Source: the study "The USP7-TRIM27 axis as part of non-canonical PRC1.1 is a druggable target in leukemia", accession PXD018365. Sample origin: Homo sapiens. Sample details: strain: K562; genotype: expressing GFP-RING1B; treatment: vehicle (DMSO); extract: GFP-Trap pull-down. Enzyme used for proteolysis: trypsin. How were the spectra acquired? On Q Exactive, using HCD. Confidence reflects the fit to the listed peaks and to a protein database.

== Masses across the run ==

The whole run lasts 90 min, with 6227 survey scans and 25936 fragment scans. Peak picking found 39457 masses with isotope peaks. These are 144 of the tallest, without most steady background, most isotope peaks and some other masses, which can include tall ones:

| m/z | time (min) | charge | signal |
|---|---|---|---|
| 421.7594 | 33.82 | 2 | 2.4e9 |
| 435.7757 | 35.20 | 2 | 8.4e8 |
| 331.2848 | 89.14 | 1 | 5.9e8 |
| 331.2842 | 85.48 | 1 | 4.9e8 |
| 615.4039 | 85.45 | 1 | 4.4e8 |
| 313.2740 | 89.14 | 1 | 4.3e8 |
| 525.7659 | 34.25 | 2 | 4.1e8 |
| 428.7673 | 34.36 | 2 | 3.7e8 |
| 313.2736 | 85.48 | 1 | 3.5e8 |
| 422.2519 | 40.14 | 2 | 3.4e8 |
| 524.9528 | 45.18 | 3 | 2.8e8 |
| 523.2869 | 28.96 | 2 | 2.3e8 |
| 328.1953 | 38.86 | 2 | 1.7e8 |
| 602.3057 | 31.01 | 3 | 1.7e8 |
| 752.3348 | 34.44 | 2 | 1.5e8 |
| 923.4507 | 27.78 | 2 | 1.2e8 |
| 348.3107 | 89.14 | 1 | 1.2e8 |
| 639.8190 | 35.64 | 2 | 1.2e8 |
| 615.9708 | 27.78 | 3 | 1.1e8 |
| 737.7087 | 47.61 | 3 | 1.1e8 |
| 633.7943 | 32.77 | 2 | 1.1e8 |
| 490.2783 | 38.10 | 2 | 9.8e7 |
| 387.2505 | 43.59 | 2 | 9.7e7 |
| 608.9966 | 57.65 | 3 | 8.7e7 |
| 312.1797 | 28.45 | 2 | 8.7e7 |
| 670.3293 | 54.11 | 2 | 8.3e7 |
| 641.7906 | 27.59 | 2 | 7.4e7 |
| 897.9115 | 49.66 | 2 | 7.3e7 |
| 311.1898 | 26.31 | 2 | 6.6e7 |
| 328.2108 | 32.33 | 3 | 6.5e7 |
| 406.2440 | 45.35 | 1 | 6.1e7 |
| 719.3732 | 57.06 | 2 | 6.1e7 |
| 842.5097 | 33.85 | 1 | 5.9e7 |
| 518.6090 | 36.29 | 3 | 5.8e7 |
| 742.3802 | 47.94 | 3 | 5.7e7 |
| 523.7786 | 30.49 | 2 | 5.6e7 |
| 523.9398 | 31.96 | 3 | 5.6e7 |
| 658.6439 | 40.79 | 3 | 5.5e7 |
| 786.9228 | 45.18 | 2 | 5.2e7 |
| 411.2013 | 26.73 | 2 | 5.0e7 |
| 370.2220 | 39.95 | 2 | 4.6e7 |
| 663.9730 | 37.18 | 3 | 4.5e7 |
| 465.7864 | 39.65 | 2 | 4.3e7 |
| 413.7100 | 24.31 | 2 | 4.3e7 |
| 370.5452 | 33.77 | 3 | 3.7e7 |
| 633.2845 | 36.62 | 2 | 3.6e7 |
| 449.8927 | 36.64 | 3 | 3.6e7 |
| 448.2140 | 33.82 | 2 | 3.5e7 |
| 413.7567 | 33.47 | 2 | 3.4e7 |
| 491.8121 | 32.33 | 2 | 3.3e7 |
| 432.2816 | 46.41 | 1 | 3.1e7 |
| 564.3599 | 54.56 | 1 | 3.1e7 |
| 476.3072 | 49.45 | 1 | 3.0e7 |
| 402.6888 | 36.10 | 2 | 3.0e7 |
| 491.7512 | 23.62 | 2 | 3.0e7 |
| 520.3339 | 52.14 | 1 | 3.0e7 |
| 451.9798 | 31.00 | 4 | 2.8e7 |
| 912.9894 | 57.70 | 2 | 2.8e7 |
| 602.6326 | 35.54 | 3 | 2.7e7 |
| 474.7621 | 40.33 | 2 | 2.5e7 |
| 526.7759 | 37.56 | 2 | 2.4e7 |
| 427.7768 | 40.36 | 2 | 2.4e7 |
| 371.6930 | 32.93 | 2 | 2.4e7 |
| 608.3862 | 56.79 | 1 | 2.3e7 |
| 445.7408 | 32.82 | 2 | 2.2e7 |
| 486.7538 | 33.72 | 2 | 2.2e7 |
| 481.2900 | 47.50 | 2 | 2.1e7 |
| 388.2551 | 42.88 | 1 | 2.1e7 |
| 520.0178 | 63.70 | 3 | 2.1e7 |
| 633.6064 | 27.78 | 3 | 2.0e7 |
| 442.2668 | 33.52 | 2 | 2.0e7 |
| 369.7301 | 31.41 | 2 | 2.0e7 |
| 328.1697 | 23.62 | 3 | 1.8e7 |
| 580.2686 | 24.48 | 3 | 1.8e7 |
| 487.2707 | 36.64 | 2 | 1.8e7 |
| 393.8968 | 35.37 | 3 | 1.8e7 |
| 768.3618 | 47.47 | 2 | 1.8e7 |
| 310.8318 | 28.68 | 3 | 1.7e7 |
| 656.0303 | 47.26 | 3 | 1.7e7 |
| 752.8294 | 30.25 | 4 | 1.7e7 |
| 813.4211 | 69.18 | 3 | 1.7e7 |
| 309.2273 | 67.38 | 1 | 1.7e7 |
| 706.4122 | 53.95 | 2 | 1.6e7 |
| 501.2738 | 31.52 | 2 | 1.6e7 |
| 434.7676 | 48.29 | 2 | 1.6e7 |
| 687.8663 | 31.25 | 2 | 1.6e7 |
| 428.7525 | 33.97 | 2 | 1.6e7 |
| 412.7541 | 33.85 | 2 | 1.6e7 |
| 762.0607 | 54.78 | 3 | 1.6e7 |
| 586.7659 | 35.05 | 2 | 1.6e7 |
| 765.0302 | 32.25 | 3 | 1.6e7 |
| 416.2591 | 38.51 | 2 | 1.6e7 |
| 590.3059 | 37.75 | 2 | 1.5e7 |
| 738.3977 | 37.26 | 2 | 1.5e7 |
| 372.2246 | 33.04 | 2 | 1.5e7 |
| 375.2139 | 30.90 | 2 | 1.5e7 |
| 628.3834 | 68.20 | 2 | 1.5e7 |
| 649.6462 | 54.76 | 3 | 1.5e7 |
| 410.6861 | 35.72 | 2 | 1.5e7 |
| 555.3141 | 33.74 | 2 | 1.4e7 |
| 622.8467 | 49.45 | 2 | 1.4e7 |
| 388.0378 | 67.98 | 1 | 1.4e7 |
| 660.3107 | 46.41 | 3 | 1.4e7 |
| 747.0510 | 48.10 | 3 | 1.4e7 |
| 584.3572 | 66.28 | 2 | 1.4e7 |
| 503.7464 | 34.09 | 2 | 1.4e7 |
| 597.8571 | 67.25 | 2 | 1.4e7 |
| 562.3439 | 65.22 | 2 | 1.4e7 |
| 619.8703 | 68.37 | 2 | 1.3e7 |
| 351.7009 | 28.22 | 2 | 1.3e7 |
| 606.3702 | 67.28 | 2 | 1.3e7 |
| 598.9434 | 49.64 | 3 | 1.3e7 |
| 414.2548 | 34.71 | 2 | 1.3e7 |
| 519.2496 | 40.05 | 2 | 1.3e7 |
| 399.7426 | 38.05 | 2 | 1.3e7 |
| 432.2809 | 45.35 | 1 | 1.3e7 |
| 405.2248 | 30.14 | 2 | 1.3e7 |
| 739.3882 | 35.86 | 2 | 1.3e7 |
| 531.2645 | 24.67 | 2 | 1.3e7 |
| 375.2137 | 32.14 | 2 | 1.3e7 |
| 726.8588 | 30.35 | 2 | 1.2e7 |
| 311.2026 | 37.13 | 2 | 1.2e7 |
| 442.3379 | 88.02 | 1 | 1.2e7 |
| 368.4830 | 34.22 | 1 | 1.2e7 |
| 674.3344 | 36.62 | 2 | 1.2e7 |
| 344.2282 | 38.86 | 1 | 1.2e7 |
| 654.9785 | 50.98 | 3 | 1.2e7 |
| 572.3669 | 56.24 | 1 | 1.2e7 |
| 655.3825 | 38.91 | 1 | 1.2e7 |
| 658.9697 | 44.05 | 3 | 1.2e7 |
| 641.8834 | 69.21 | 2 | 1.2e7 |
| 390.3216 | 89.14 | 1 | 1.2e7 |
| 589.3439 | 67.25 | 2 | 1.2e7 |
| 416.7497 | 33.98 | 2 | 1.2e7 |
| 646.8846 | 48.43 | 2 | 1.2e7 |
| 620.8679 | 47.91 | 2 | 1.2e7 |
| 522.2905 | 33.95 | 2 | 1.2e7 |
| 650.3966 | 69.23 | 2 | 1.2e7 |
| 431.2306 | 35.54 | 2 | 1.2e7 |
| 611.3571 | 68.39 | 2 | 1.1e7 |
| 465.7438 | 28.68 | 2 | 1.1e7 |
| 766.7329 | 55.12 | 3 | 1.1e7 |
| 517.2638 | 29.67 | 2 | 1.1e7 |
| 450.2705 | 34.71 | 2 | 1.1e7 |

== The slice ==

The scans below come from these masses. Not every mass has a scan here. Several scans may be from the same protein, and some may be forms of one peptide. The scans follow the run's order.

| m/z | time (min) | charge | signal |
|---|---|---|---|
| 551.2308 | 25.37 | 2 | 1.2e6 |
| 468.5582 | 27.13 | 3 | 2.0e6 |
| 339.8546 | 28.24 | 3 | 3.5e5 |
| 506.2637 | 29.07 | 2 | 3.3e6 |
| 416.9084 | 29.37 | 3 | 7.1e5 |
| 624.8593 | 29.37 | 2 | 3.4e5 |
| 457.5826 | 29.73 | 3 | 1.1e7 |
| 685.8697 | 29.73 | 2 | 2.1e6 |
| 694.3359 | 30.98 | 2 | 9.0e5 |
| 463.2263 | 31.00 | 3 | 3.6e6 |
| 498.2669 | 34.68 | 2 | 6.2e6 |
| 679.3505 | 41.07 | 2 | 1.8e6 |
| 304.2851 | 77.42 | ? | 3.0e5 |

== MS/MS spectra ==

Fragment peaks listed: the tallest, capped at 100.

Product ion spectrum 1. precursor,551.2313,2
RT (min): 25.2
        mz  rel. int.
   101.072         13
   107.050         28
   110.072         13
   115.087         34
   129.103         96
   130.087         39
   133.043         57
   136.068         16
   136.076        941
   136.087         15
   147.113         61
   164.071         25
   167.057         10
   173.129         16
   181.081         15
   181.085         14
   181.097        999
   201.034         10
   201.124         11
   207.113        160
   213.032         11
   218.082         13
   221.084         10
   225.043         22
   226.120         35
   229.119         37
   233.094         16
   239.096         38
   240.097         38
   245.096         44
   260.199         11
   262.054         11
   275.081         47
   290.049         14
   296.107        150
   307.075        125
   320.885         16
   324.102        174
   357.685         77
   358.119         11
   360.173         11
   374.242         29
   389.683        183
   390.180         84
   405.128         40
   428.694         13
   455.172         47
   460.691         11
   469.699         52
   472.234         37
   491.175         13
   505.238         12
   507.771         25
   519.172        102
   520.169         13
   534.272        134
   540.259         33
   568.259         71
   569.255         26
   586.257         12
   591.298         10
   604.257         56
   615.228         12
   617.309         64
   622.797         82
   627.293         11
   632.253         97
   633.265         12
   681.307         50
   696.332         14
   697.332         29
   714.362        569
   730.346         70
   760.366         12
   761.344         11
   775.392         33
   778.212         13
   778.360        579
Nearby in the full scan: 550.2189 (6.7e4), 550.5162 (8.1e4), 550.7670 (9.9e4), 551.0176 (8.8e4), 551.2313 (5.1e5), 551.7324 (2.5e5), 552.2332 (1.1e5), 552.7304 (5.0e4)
Plausible peptides:
1) YC[Carbamidomethyl]PM[Oxidation]C[Carbamidomethyl]NIK [confident, 99%]
Explained peaks: {"y1+": 147.113, "y2+": 260.199, "y3+": 374.242, "y4+": 534.272, "y5+": 681.307, "y6+": 778.360, "y6++": 389.683, "y7++": 469.699, "b2+": 324.102, "y1-H2O+": 129.103, "y1-NH3+": 130.087, "y5-CH4SO+": 617.309, "y6-CH4SO+": 714.362, "y6-CH4SO++": 357.685, "a2+": 296.107, "internal C[Carbamidomethyl]PM[Oxidation]": 405.128, "internal PM[Oxidation]C[Carbamidomethyl]N": 519.172, "internal PM[Oxidation]C[Carbamidomethyl]NI": 632.253, "immonium C(cam)": 133.043, "immonium Y": 136.076}

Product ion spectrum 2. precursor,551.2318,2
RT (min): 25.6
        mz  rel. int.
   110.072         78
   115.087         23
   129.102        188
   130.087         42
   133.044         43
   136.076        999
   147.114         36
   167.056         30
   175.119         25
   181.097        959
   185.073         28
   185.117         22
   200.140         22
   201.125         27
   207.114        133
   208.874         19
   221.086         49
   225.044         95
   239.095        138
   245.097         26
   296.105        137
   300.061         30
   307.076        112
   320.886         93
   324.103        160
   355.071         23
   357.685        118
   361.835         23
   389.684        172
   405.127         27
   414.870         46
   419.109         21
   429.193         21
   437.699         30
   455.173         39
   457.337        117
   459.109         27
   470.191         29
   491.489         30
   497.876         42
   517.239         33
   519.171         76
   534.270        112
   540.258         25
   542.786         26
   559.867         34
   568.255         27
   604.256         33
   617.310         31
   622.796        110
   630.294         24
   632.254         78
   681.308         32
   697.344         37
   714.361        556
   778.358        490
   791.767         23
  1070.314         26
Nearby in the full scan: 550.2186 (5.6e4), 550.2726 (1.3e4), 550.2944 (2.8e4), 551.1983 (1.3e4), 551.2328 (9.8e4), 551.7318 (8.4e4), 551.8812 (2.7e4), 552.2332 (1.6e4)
The same precursor as scan 1 and at about the same time. Recurring here: scan 1's b2+, y1+, y4+, y5+, y6+ and y6++.
Plausible peptides:
1) YC[Carbamidomethyl]PM[Oxidation]C[Carbamidomethyl]NIK [confident, 98%]
Explained peaks: {"y1+": 147.114, "y4+": 534.270, "y5+": 681.308, "y6+": 778.358, "y6++": 389.684, "b2+": 324.103, "y1-H2O+": 129.102, "y1-NH3+": 130.087, "y4-NH3+": 517.239, "y5-CH4SO+": 617.310, "y6-CH4SO+": 714.361, "y6-CH4SO++": 357.685, "a2+": 296.105, "internal C[Carbamidomethyl]PM[Oxidation]": 405.127, "internal PM[Oxidation]C[Carbamidomethyl]N": 519.171, "internal PM[Oxidation]C[Carbamidomethyl]NI": 632.254, "immonium C(cam)": 133.044, "immonium Y": 136.076}

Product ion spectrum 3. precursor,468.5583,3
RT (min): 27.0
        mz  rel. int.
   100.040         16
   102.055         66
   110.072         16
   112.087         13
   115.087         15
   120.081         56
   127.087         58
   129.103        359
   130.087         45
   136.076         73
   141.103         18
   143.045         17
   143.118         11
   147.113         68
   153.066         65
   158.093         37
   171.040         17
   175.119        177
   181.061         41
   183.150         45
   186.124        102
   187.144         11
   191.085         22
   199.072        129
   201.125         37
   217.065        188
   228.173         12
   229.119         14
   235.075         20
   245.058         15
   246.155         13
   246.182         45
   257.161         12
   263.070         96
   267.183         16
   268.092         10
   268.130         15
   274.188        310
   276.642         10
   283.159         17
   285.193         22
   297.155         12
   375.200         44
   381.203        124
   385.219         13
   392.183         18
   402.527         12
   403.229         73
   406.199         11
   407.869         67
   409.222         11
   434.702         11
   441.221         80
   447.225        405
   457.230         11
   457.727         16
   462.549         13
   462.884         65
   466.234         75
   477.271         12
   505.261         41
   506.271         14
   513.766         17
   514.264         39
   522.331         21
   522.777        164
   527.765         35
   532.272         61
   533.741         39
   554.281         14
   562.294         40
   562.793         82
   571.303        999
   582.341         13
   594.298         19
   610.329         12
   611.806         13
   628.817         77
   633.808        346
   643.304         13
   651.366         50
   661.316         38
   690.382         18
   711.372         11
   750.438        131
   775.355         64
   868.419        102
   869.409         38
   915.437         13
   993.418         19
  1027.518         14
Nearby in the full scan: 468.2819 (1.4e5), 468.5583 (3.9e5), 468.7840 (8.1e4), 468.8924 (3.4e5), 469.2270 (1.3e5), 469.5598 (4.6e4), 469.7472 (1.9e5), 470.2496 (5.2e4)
Plausible peptides:
1) M[Oxidation]DPLRNEEEVR [confident, 99%]
Explained peaks: {"y1+": 175.119, "y2+": 274.188, "y3+": 403.229, "y4+": 532.272, "y5+": 661.316, "y6+": 775.355, "y7++": 466.234, "y8++": 522.777, "y9++": 571.303, "y9+++": 381.203, "y10++": 628.817, "b2+": 263.070, "y1-NH3+": 158.093, "y2-NH3+": 257.161, "y3-H2O+": 385.219, "y4-H2O+": 514.264, "y5-H2O+": 643.304, "y7-H2O++": 457.230, "y8-NH3+": 1027.518, "y8-H2O++": 513.766, "y9-H2O++": 562.294, "y9-NH3++": 562.793, "b2-CH4SO+": 199.072, "b2-H2O+": 245.058, "a2+": 235.075, "parent-CH4SO+++": 447.225, "parent-NH3+++": 462.884, "internal EV-CO": 201.125, "internal EV": 229.119, "internal PLRNE": 610.329, "immonium E": 102.055, "immonium R-NH3": 112.087}

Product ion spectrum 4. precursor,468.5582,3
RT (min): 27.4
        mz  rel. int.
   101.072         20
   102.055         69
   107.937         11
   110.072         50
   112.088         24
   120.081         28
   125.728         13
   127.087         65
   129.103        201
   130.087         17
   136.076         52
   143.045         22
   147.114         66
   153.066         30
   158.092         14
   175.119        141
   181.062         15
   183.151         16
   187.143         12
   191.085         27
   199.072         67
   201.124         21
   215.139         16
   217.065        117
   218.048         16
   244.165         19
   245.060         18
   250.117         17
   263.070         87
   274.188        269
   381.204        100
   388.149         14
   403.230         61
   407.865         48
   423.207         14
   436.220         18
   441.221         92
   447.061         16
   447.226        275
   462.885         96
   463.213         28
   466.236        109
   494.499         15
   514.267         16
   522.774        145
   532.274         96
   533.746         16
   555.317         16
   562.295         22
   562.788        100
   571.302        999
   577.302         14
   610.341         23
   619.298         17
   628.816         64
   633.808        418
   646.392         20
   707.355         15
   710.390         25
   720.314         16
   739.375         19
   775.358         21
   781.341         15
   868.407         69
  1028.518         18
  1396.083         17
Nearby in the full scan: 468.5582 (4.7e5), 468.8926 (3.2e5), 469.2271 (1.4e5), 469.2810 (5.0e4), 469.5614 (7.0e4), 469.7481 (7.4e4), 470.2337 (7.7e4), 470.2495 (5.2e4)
Same precursor as scan 3 and at about the same time. The peaks in common include that scan's y3+, y4+, y6+, y7++, y8++, y9++, y9+++ and y10++.
Plausible peptides:
1) M[Oxidation]DPLRNEEEVR [confident, 99%]
Explained peaks: {"y1+": 175.119, "y2+": 274.188, "y3+": 403.230, "y4+": 532.274, "y6+": 775.358, "y7++": 466.236, "y8++": 522.774, "y9++": 571.302, "y9+++": 381.204, "y10++": 628.816, "b2+": 263.070, "y1-NH3+": 158.092, "y4-H2O+": 514.267, "y9-H2O++": 562.295, "y9-NH3++": 562.788, "b2-CH4SO+": 199.072, "b2-H2O+": 245.060, "parent-CH4SO+++": 447.226, "parent-NH3+++": 462.885, "internal PLRNEE": 739.375, "immonium E": 102.055, "immonium R-NH3": 112.088}

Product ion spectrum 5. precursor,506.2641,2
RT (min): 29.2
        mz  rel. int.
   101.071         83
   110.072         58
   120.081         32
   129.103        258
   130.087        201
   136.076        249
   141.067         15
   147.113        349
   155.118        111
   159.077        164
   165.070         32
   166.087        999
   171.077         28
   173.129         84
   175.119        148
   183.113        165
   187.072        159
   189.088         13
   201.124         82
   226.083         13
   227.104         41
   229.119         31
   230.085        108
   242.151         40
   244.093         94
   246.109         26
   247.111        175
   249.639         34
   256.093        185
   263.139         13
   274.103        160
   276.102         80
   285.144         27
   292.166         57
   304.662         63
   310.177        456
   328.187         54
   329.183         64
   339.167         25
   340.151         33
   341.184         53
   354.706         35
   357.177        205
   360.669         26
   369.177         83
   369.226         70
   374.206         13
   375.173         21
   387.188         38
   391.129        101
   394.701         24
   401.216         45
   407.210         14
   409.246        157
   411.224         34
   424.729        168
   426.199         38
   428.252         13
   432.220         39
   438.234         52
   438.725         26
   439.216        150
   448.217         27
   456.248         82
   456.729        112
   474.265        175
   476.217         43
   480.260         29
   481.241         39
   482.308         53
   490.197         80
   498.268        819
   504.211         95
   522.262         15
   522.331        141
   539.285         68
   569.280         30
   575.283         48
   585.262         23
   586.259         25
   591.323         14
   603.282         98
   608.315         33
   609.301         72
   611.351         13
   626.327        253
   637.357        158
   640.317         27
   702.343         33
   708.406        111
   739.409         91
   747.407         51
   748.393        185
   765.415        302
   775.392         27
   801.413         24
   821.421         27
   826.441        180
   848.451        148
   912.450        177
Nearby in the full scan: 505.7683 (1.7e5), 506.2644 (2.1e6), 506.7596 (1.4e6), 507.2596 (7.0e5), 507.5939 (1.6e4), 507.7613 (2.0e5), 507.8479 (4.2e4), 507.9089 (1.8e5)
Plausible peptides:
1) VM[Oxidation]QDIVYK [confident, 99%]
Explained peaks: {"y1+": 147.113, "y2+": 310.177, "y3+": 409.246, "y4+": 522.331, "y5+": 637.357, "y6+": 765.415, "y7+": 912.450, "y7++": 456.729, "b2+": 247.111, "b3+": 375.173, "b4+": 490.197, "b5+": 603.282, "y1-H2O+": 129.103, "y1-NH3+": 130.087, "y2-H2O+": 292.166, "y6-H2O+": 747.407, "y6-NH3+": 748.393, "y6-H2O++": 374.206, "y7-CH4SO+": 848.451, "y7-CH4SO++": 424.729, "y7-NH3++": 448.217, "b2-CH4SO+": 183.113, "b4-CH4SO+": 426.199, "b5-CH4SO+": 539.285, "b5-NH3+": 586.259, "b7-CH4SO+": 801.413, "a5+": 575.283, "parent-CH4SO++": 474.265, "internal DIV": 328.187, "internal QDI": 357.177, "internal M[Oxidation]QD": 391.129, "internal QDIV": 456.248, "internal M[Oxidation]QDI": 504.211, "immonium Q": 101.071, "immonium Y": 136.076}

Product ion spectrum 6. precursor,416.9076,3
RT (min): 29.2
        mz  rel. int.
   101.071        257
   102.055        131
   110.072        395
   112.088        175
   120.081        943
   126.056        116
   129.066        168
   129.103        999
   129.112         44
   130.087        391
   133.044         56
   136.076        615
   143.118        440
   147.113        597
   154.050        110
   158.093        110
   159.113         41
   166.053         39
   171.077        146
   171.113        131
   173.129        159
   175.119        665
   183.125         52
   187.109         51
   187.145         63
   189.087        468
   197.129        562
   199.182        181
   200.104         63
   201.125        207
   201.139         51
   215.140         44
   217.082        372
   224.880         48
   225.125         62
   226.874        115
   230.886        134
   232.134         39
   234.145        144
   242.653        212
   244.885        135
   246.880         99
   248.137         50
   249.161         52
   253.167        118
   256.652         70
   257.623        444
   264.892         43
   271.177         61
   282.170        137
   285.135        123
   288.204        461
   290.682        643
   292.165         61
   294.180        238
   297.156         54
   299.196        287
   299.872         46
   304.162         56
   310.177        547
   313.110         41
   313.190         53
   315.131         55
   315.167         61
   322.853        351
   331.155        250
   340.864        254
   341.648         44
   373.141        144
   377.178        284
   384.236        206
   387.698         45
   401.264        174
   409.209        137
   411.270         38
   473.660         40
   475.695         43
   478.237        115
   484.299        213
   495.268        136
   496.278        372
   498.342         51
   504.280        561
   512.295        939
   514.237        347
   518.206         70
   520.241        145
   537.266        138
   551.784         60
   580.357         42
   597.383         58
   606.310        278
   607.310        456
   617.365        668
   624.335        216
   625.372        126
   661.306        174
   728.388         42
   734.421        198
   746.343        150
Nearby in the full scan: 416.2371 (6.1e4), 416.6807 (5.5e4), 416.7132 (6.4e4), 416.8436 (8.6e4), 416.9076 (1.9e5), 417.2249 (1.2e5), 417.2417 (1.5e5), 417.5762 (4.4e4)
Plausible peptides:
1) LRNQLQSVYK [confident, 99%]
Explained peaks: {"y1+": 147.113, "y2+": 310.177, "y4+": 496.278, "y5+": 624.335, "b3+": 384.236, "b4+": 512.295, "b4++": 256.652, "b5++": 313.190, "y1-H2O+": 129.103, "y1-NH3+": 130.087, "y2-H2O+": 292.165, "y5-NH3+": 607.310, "y5-NH3++": 304.162, "b2-NH3+": 253.167, "b4-NH3+": 495.268, "b4-NH3++": 248.137, "a4+": 484.299, "internal QSV-H2O": 297.156, "internal QSV": 315.167, "immonium Q": 101.071, "immonium R-NH3": 112.088, "immonium R": 129.112, "immonium Y": 136.076}

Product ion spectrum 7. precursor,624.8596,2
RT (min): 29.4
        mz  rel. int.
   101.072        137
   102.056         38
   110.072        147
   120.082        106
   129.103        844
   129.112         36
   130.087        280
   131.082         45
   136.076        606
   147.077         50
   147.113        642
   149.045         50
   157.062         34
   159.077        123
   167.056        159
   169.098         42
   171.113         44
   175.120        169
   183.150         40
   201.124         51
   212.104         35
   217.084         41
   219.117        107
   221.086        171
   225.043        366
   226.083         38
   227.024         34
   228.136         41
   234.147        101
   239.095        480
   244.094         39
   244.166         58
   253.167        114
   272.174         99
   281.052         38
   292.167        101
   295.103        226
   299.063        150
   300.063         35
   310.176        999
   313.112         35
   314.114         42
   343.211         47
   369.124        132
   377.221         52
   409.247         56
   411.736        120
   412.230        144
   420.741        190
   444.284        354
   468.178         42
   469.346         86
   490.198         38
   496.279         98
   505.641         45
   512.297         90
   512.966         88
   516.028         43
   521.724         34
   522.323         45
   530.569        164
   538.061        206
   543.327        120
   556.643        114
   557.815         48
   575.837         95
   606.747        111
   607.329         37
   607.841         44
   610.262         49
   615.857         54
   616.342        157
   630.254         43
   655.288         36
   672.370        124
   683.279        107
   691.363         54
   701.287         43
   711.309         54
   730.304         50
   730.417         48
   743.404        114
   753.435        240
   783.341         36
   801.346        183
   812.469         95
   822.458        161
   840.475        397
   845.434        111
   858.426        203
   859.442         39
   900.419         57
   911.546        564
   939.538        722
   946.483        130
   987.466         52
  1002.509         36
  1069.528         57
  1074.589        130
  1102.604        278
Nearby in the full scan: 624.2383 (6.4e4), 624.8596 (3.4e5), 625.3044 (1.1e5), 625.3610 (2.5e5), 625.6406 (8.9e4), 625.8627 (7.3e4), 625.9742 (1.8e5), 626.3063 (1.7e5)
The same neutral mass as scan 6, at another charge and at about the same time. The peaks in common include that scan's b4+, y1+, y2+ and y4+.
Plausible peptides:
1) LRNQLQSVYK [confident, 98%]
Explained peaks: {"y1+": 147.113, "y2+": 310.176, "y3+": 409.247, "y4+": 496.279, "b4+": 512.297, "b6+": 753.435, "b6++": 377.221, "b7+": 840.475, "b7++": 420.741, "b8+": 939.538, "b9+": 1102.604, "y1-H2O+": 129.103, "y1-NH3+": 130.087, "y2-H2O+": 292.167, "b2-NH3+": 253.167, "b7-H2O+": 822.458, "b7-H2O++": 411.736, "b7-NH3++": 412.230, "a8+": 911.546, "parent-H2O++": 615.857, "parent-NH3++": 616.342, "immonium Q": 101.072, "immonium Y": 136.076}

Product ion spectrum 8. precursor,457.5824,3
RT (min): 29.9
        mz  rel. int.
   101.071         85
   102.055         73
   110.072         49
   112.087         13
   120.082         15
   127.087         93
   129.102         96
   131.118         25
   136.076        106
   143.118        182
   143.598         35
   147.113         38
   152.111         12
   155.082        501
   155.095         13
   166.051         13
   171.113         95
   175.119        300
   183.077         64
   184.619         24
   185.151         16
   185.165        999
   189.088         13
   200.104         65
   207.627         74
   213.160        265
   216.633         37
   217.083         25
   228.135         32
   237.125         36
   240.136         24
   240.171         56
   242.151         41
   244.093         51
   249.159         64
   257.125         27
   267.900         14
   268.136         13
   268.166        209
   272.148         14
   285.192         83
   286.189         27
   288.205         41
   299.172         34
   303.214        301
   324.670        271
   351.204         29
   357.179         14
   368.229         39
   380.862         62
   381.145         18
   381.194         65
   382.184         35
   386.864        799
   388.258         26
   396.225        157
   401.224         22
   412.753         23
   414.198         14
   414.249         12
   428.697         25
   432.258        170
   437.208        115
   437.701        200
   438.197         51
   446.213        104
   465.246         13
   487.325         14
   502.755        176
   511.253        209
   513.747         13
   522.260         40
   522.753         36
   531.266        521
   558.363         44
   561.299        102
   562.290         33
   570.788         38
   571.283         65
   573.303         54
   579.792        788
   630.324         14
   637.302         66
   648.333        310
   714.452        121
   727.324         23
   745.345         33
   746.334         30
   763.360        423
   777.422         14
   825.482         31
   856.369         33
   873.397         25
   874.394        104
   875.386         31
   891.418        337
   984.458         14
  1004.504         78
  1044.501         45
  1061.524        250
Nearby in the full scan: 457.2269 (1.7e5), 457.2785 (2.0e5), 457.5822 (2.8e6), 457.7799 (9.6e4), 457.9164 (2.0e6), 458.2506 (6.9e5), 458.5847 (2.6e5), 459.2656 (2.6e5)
Plausible peptides:
1) LVPGLQDSEEKR [confident, 99%]
Explained peaks: {"y1+": 175.119, "y2+": 303.214, "y2++": 152.111, "y3+": 432.258, "y3++": 216.633, "y4+": 561.299, "y5+": 648.333, "y5++": 324.670, "y6+": 763.360, "y6++": 382.184, "y7+": 891.418, "y7++": 446.213, "y8+": 1004.504, "y8++": 502.755, "y9+": 1061.524, "y9++": 531.266, "y10++": 579.792, "y10+++": 386.864, "b2+": 213.160, "y2-NH3+": 286.189, "y2-NH3++": 143.598, "y3-H2O+": 414.249, "y3-H2O++": 207.627, "y4-H2O++": 272.148, "y5-H2O+": 630.324, "y6-H2O+": 745.345, "y6-NH3+": 746.334, "y7-NH3+": 874.394, "y7-H2O++": 437.208, "y7-NH3++": 437.701, "y9-NH3+": 1044.501, "y9-H2O++": 522.260, "y9-NH3++": 522.753, "y10-H2O++": 570.788, "y10-NH3++": 571.283, "a2+": 185.165, "internal PG-CO": 127.087, "internal GL-CO": 143.118, "internal PG": 155.082, "internal GL": 171.113, "internal SE-CO": 189.088, "internal SE": 217.083, "internal LQ": 242.151, "internal QD": 244.093, "internal PGL": 268.166, "internal GLQ": 299.172, "internal LQD": 357.179, "internal PGLQ": 396.225, "internal GLQD": 414.198, "internal PGLQD": 511.253, "immonium Q": 101.071, "immonium E": 102.055, "immonium R-NH3": 112.087}

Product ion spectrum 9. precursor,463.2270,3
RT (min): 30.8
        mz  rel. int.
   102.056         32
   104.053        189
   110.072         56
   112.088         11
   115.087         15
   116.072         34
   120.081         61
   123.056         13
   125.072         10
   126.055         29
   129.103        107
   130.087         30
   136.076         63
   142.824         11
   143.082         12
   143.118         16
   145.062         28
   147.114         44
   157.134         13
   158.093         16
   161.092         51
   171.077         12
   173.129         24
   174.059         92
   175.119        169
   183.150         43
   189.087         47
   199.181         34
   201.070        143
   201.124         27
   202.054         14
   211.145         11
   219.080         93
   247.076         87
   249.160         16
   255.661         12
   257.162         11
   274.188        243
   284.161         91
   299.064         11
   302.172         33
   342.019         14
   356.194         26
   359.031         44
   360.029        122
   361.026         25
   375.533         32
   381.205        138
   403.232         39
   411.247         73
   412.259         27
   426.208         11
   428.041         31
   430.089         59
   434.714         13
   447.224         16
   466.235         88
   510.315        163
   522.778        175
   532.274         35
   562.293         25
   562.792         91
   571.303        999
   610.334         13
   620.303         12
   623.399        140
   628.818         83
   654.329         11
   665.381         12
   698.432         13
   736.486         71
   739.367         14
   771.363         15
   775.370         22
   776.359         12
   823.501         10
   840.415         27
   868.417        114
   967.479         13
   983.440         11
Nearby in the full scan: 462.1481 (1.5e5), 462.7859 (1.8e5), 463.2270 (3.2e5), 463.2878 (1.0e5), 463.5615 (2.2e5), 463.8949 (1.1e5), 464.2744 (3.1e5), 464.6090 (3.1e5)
Compared with scan 4, the neutral mass is about 15.99 Da lighter. Shared peaks include scan 4's y2+, y3+, y4+, y7++, y8++, y9++, y9+++ and y10++. Moved by the same mass: that scan's b2+ to 247.076.
Plausible peptides:
1) MDPLRNEEEVR [confident, 99%]
Explained peaks: {"y1+": 175.119, "y2+": 274.188, "y3+": 403.232, "y4+": 532.274, "y7++": 466.235, "y8++": 522.778, "y9++": 571.303, "y9+++": 381.205, "y10++": 628.818, "b2+": 247.076, "y1-NH3+": 158.093, "y2-NH3+": 257.162, "y9-H2O++": 562.293, "y9-NH3++": 562.792, "y10-NH3++": 620.303, "a2+": 219.080, "internal PL-CO": 183.150, "internal PL": 211.145, "internal PLRNE": 610.334, "immonium E": 102.056, "immonium M": 104.053, "immonium R-NH3": 112.088}

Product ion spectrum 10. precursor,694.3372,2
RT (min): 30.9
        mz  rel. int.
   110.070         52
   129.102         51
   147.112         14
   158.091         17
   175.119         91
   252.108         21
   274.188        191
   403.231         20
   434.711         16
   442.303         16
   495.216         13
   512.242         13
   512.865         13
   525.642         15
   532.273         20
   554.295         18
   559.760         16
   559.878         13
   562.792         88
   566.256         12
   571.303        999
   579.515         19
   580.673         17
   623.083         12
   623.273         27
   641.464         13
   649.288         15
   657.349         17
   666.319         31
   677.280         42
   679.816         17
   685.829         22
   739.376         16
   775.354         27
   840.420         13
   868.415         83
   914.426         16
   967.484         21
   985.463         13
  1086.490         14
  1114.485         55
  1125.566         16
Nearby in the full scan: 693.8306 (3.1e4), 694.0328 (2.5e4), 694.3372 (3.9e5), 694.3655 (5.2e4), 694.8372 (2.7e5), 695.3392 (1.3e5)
Same neutral mass as scan 9, at another charge and at about the same time. Recurring here: that scan's y1+, y2+, y3+, y4+ and y9++.
Plausible peptides:
1) MDPLRNEEEVR [confident, 99%]
Explained peaks: {"y1+": 175.119, "y2+": 274.188, "y3+": 403.231, "y4+": 532.273, "y6+": 775.354, "y9++": 571.303, "b9+": 1114.485, "y1-NH3+": 158.091, "y7-NH3+": 914.426, "y9-NH3++": 562.792, "a9+": 1086.490, "parent-NH3++": 685.829, "internal PLRNEE": 739.376}

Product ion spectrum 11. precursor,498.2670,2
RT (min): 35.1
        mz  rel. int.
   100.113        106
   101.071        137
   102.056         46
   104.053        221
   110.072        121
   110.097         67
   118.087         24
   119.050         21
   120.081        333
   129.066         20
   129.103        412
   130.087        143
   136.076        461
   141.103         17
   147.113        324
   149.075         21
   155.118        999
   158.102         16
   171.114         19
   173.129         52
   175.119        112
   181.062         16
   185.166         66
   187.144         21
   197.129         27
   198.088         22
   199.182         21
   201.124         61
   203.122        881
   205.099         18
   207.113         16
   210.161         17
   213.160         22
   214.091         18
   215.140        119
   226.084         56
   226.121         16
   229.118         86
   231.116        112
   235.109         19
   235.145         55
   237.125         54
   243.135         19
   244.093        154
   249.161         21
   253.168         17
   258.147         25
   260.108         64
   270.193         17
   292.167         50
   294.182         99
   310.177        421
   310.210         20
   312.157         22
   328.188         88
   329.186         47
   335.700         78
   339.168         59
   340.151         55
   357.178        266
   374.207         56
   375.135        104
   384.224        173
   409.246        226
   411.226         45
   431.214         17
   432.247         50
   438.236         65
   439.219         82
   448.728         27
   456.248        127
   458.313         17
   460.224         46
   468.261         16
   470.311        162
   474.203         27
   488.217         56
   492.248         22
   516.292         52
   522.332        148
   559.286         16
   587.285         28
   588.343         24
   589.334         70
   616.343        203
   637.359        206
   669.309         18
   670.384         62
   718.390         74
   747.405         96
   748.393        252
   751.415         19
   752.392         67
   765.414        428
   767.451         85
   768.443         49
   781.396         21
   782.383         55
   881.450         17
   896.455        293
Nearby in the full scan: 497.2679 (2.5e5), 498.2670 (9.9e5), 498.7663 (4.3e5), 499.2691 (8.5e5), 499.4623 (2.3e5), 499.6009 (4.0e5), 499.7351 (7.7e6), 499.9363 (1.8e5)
Compared with scan 5, the neutral mass is about 15.99 Da lighter. Shared peaks include that scan's y1+, y2+, y3+, y4+, y5+ and y6+. Moved by the same mass, divided by the ion's charge: scan 5's b2+ to 231.116, b4+ to 474.203, b5+ to 587.285, y7+ to 896.455, y7++ to 448.728.
Plausible peptides:
1) VMQDIVYK [confident, 99%]
Explained peaks: {"y1+": 147.113, "y2+": 310.177, "y3+": 409.246, "y4+": 522.332, "y5+": 637.359, "y6+": 765.414, "y7+": 896.455, "y7++": 448.728, "b2+": 231.116, "b4+": 474.203, "b5+": 587.285, "y1-H2O+": 129.103, "y1-NH3+": 130.087, "y2-H2O+": 292.167, "y6-H2O+": 747.405, "y6-NH3+": 748.393, "y6-H2O++": 374.207, "a2+": 203.122, "internal IV-CO": 185.166, "internal DI-CO": 201.124, "internal IV": 213.160, "internal DI": 229.118, "internal QD": 244.093, "internal MQ": 260.108, "internal DIV": 328.188, "internal QDI": 357.178, "internal MQD": 375.135, "internal QDIV": 456.248, "internal MQDI": 488.217, "immonium Q": 101.071, "immonium M": 104.053, "immonium Y": 136.076}

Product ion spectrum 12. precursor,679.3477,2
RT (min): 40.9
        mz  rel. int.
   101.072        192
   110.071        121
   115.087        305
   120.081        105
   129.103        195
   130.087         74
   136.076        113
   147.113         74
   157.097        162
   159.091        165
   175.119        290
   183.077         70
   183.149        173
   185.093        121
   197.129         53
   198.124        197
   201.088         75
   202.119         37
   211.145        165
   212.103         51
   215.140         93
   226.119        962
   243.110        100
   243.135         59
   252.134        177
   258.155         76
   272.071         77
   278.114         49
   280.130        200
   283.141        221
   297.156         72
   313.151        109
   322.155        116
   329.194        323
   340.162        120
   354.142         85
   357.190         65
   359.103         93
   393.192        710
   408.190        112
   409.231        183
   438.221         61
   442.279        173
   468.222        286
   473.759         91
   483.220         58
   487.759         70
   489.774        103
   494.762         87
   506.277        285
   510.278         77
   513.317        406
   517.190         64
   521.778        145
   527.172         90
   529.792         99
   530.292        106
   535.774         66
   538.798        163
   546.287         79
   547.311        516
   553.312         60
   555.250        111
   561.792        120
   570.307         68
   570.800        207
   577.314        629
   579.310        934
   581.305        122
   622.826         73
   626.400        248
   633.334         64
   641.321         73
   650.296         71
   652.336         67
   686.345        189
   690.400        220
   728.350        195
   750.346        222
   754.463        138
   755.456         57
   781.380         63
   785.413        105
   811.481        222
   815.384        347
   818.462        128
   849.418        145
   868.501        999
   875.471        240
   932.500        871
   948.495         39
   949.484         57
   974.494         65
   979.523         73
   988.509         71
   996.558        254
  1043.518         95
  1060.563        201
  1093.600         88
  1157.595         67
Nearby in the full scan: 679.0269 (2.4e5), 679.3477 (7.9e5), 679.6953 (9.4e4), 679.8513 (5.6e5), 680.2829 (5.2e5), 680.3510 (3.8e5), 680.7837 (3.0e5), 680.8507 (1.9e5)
Plausible peptides:
1) [Acetyl]-ASPQGGQIAIAM[Oxidation]R [confident, 99%]
Explained peaks: {"y1+": 175.119, "y2+": 322.155, "y3+": 393.192, "y4+": 506.277, "y5+": 577.314, "y6+": 690.400, "y7+": 818.462, "y8+": 875.471, "y9+": 932.500, "y10+": 1060.563, "y11++": 579.310, "y12++": 622.826, "b2+": 201.088, "b5+": 483.220, "b8+": 781.380, "y2-CH4SO+": 258.155, "y3-CH4SO+": 329.194, "y4-CH4SO+": 442.279, "y5-CH4SO+": 513.317, "y6-CH4SO+": 626.400, "y7-CH4SO+": 754.463, "y8-CH4SO+": 811.481, "y9-CH4SO+": 868.501, "y10-CH4SO+": 996.558, "y11-CH4SO++": 547.311, "y11-NH3++": 570.800, "b2-H2O+": 183.077, "b3-H2O+": 280.130, "b4-H2O+": 408.190, "b7-H2O+": 650.296, "internal QGG": 243.110, "internal PQG": 283.141, "internal SPQ": 313.151, "internal PQGG": 340.162, "internal PQGGQ": 468.222, "internal PQGGQI": 581.305, "immonium Q": 101.072}

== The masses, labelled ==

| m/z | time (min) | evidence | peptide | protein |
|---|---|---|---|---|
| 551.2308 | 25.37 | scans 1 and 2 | YC[Carbamidomethyl]PM[Oxidation]C[Carbamidomethyl]NIK | PCGF1 |
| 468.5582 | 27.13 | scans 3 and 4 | M[Oxidation]DPLRNEEEVR | PCGF1 |
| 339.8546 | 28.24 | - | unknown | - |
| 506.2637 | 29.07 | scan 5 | VM[Oxidation]QDIVYK | PCGF1 |
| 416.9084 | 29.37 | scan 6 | LRNQLQSVYK | PCGF1 |
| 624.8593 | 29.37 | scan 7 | LRNQLQSVYK | PCGF1 |
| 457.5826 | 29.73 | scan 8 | LVPGLQDSEEKR | PCGF1 |
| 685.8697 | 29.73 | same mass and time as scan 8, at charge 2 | LVPGLQDSEEKR | PCGF1 |
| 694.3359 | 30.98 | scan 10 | MDPLRNEEEVR | PCGF1 |
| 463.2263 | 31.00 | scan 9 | MDPLRNEEEVR | PCGF1 |
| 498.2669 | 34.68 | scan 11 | VMQDIVYK | PCGF1 |
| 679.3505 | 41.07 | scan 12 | [Acetyl]-ASPQGGQIAIAM[Oxidation]R | PCGF1 |
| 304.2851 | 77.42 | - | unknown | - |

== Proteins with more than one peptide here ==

- Scans 1, 2, 3, 4, 5, 6, 7, 8, 9, 10, 11 and 12: 6 peptides of Polycomb group RING finger protein 1 (PCGF1, Q9BSM1). These scans cover residues 2-35, 81-88 and 103-122 of its 259 residues.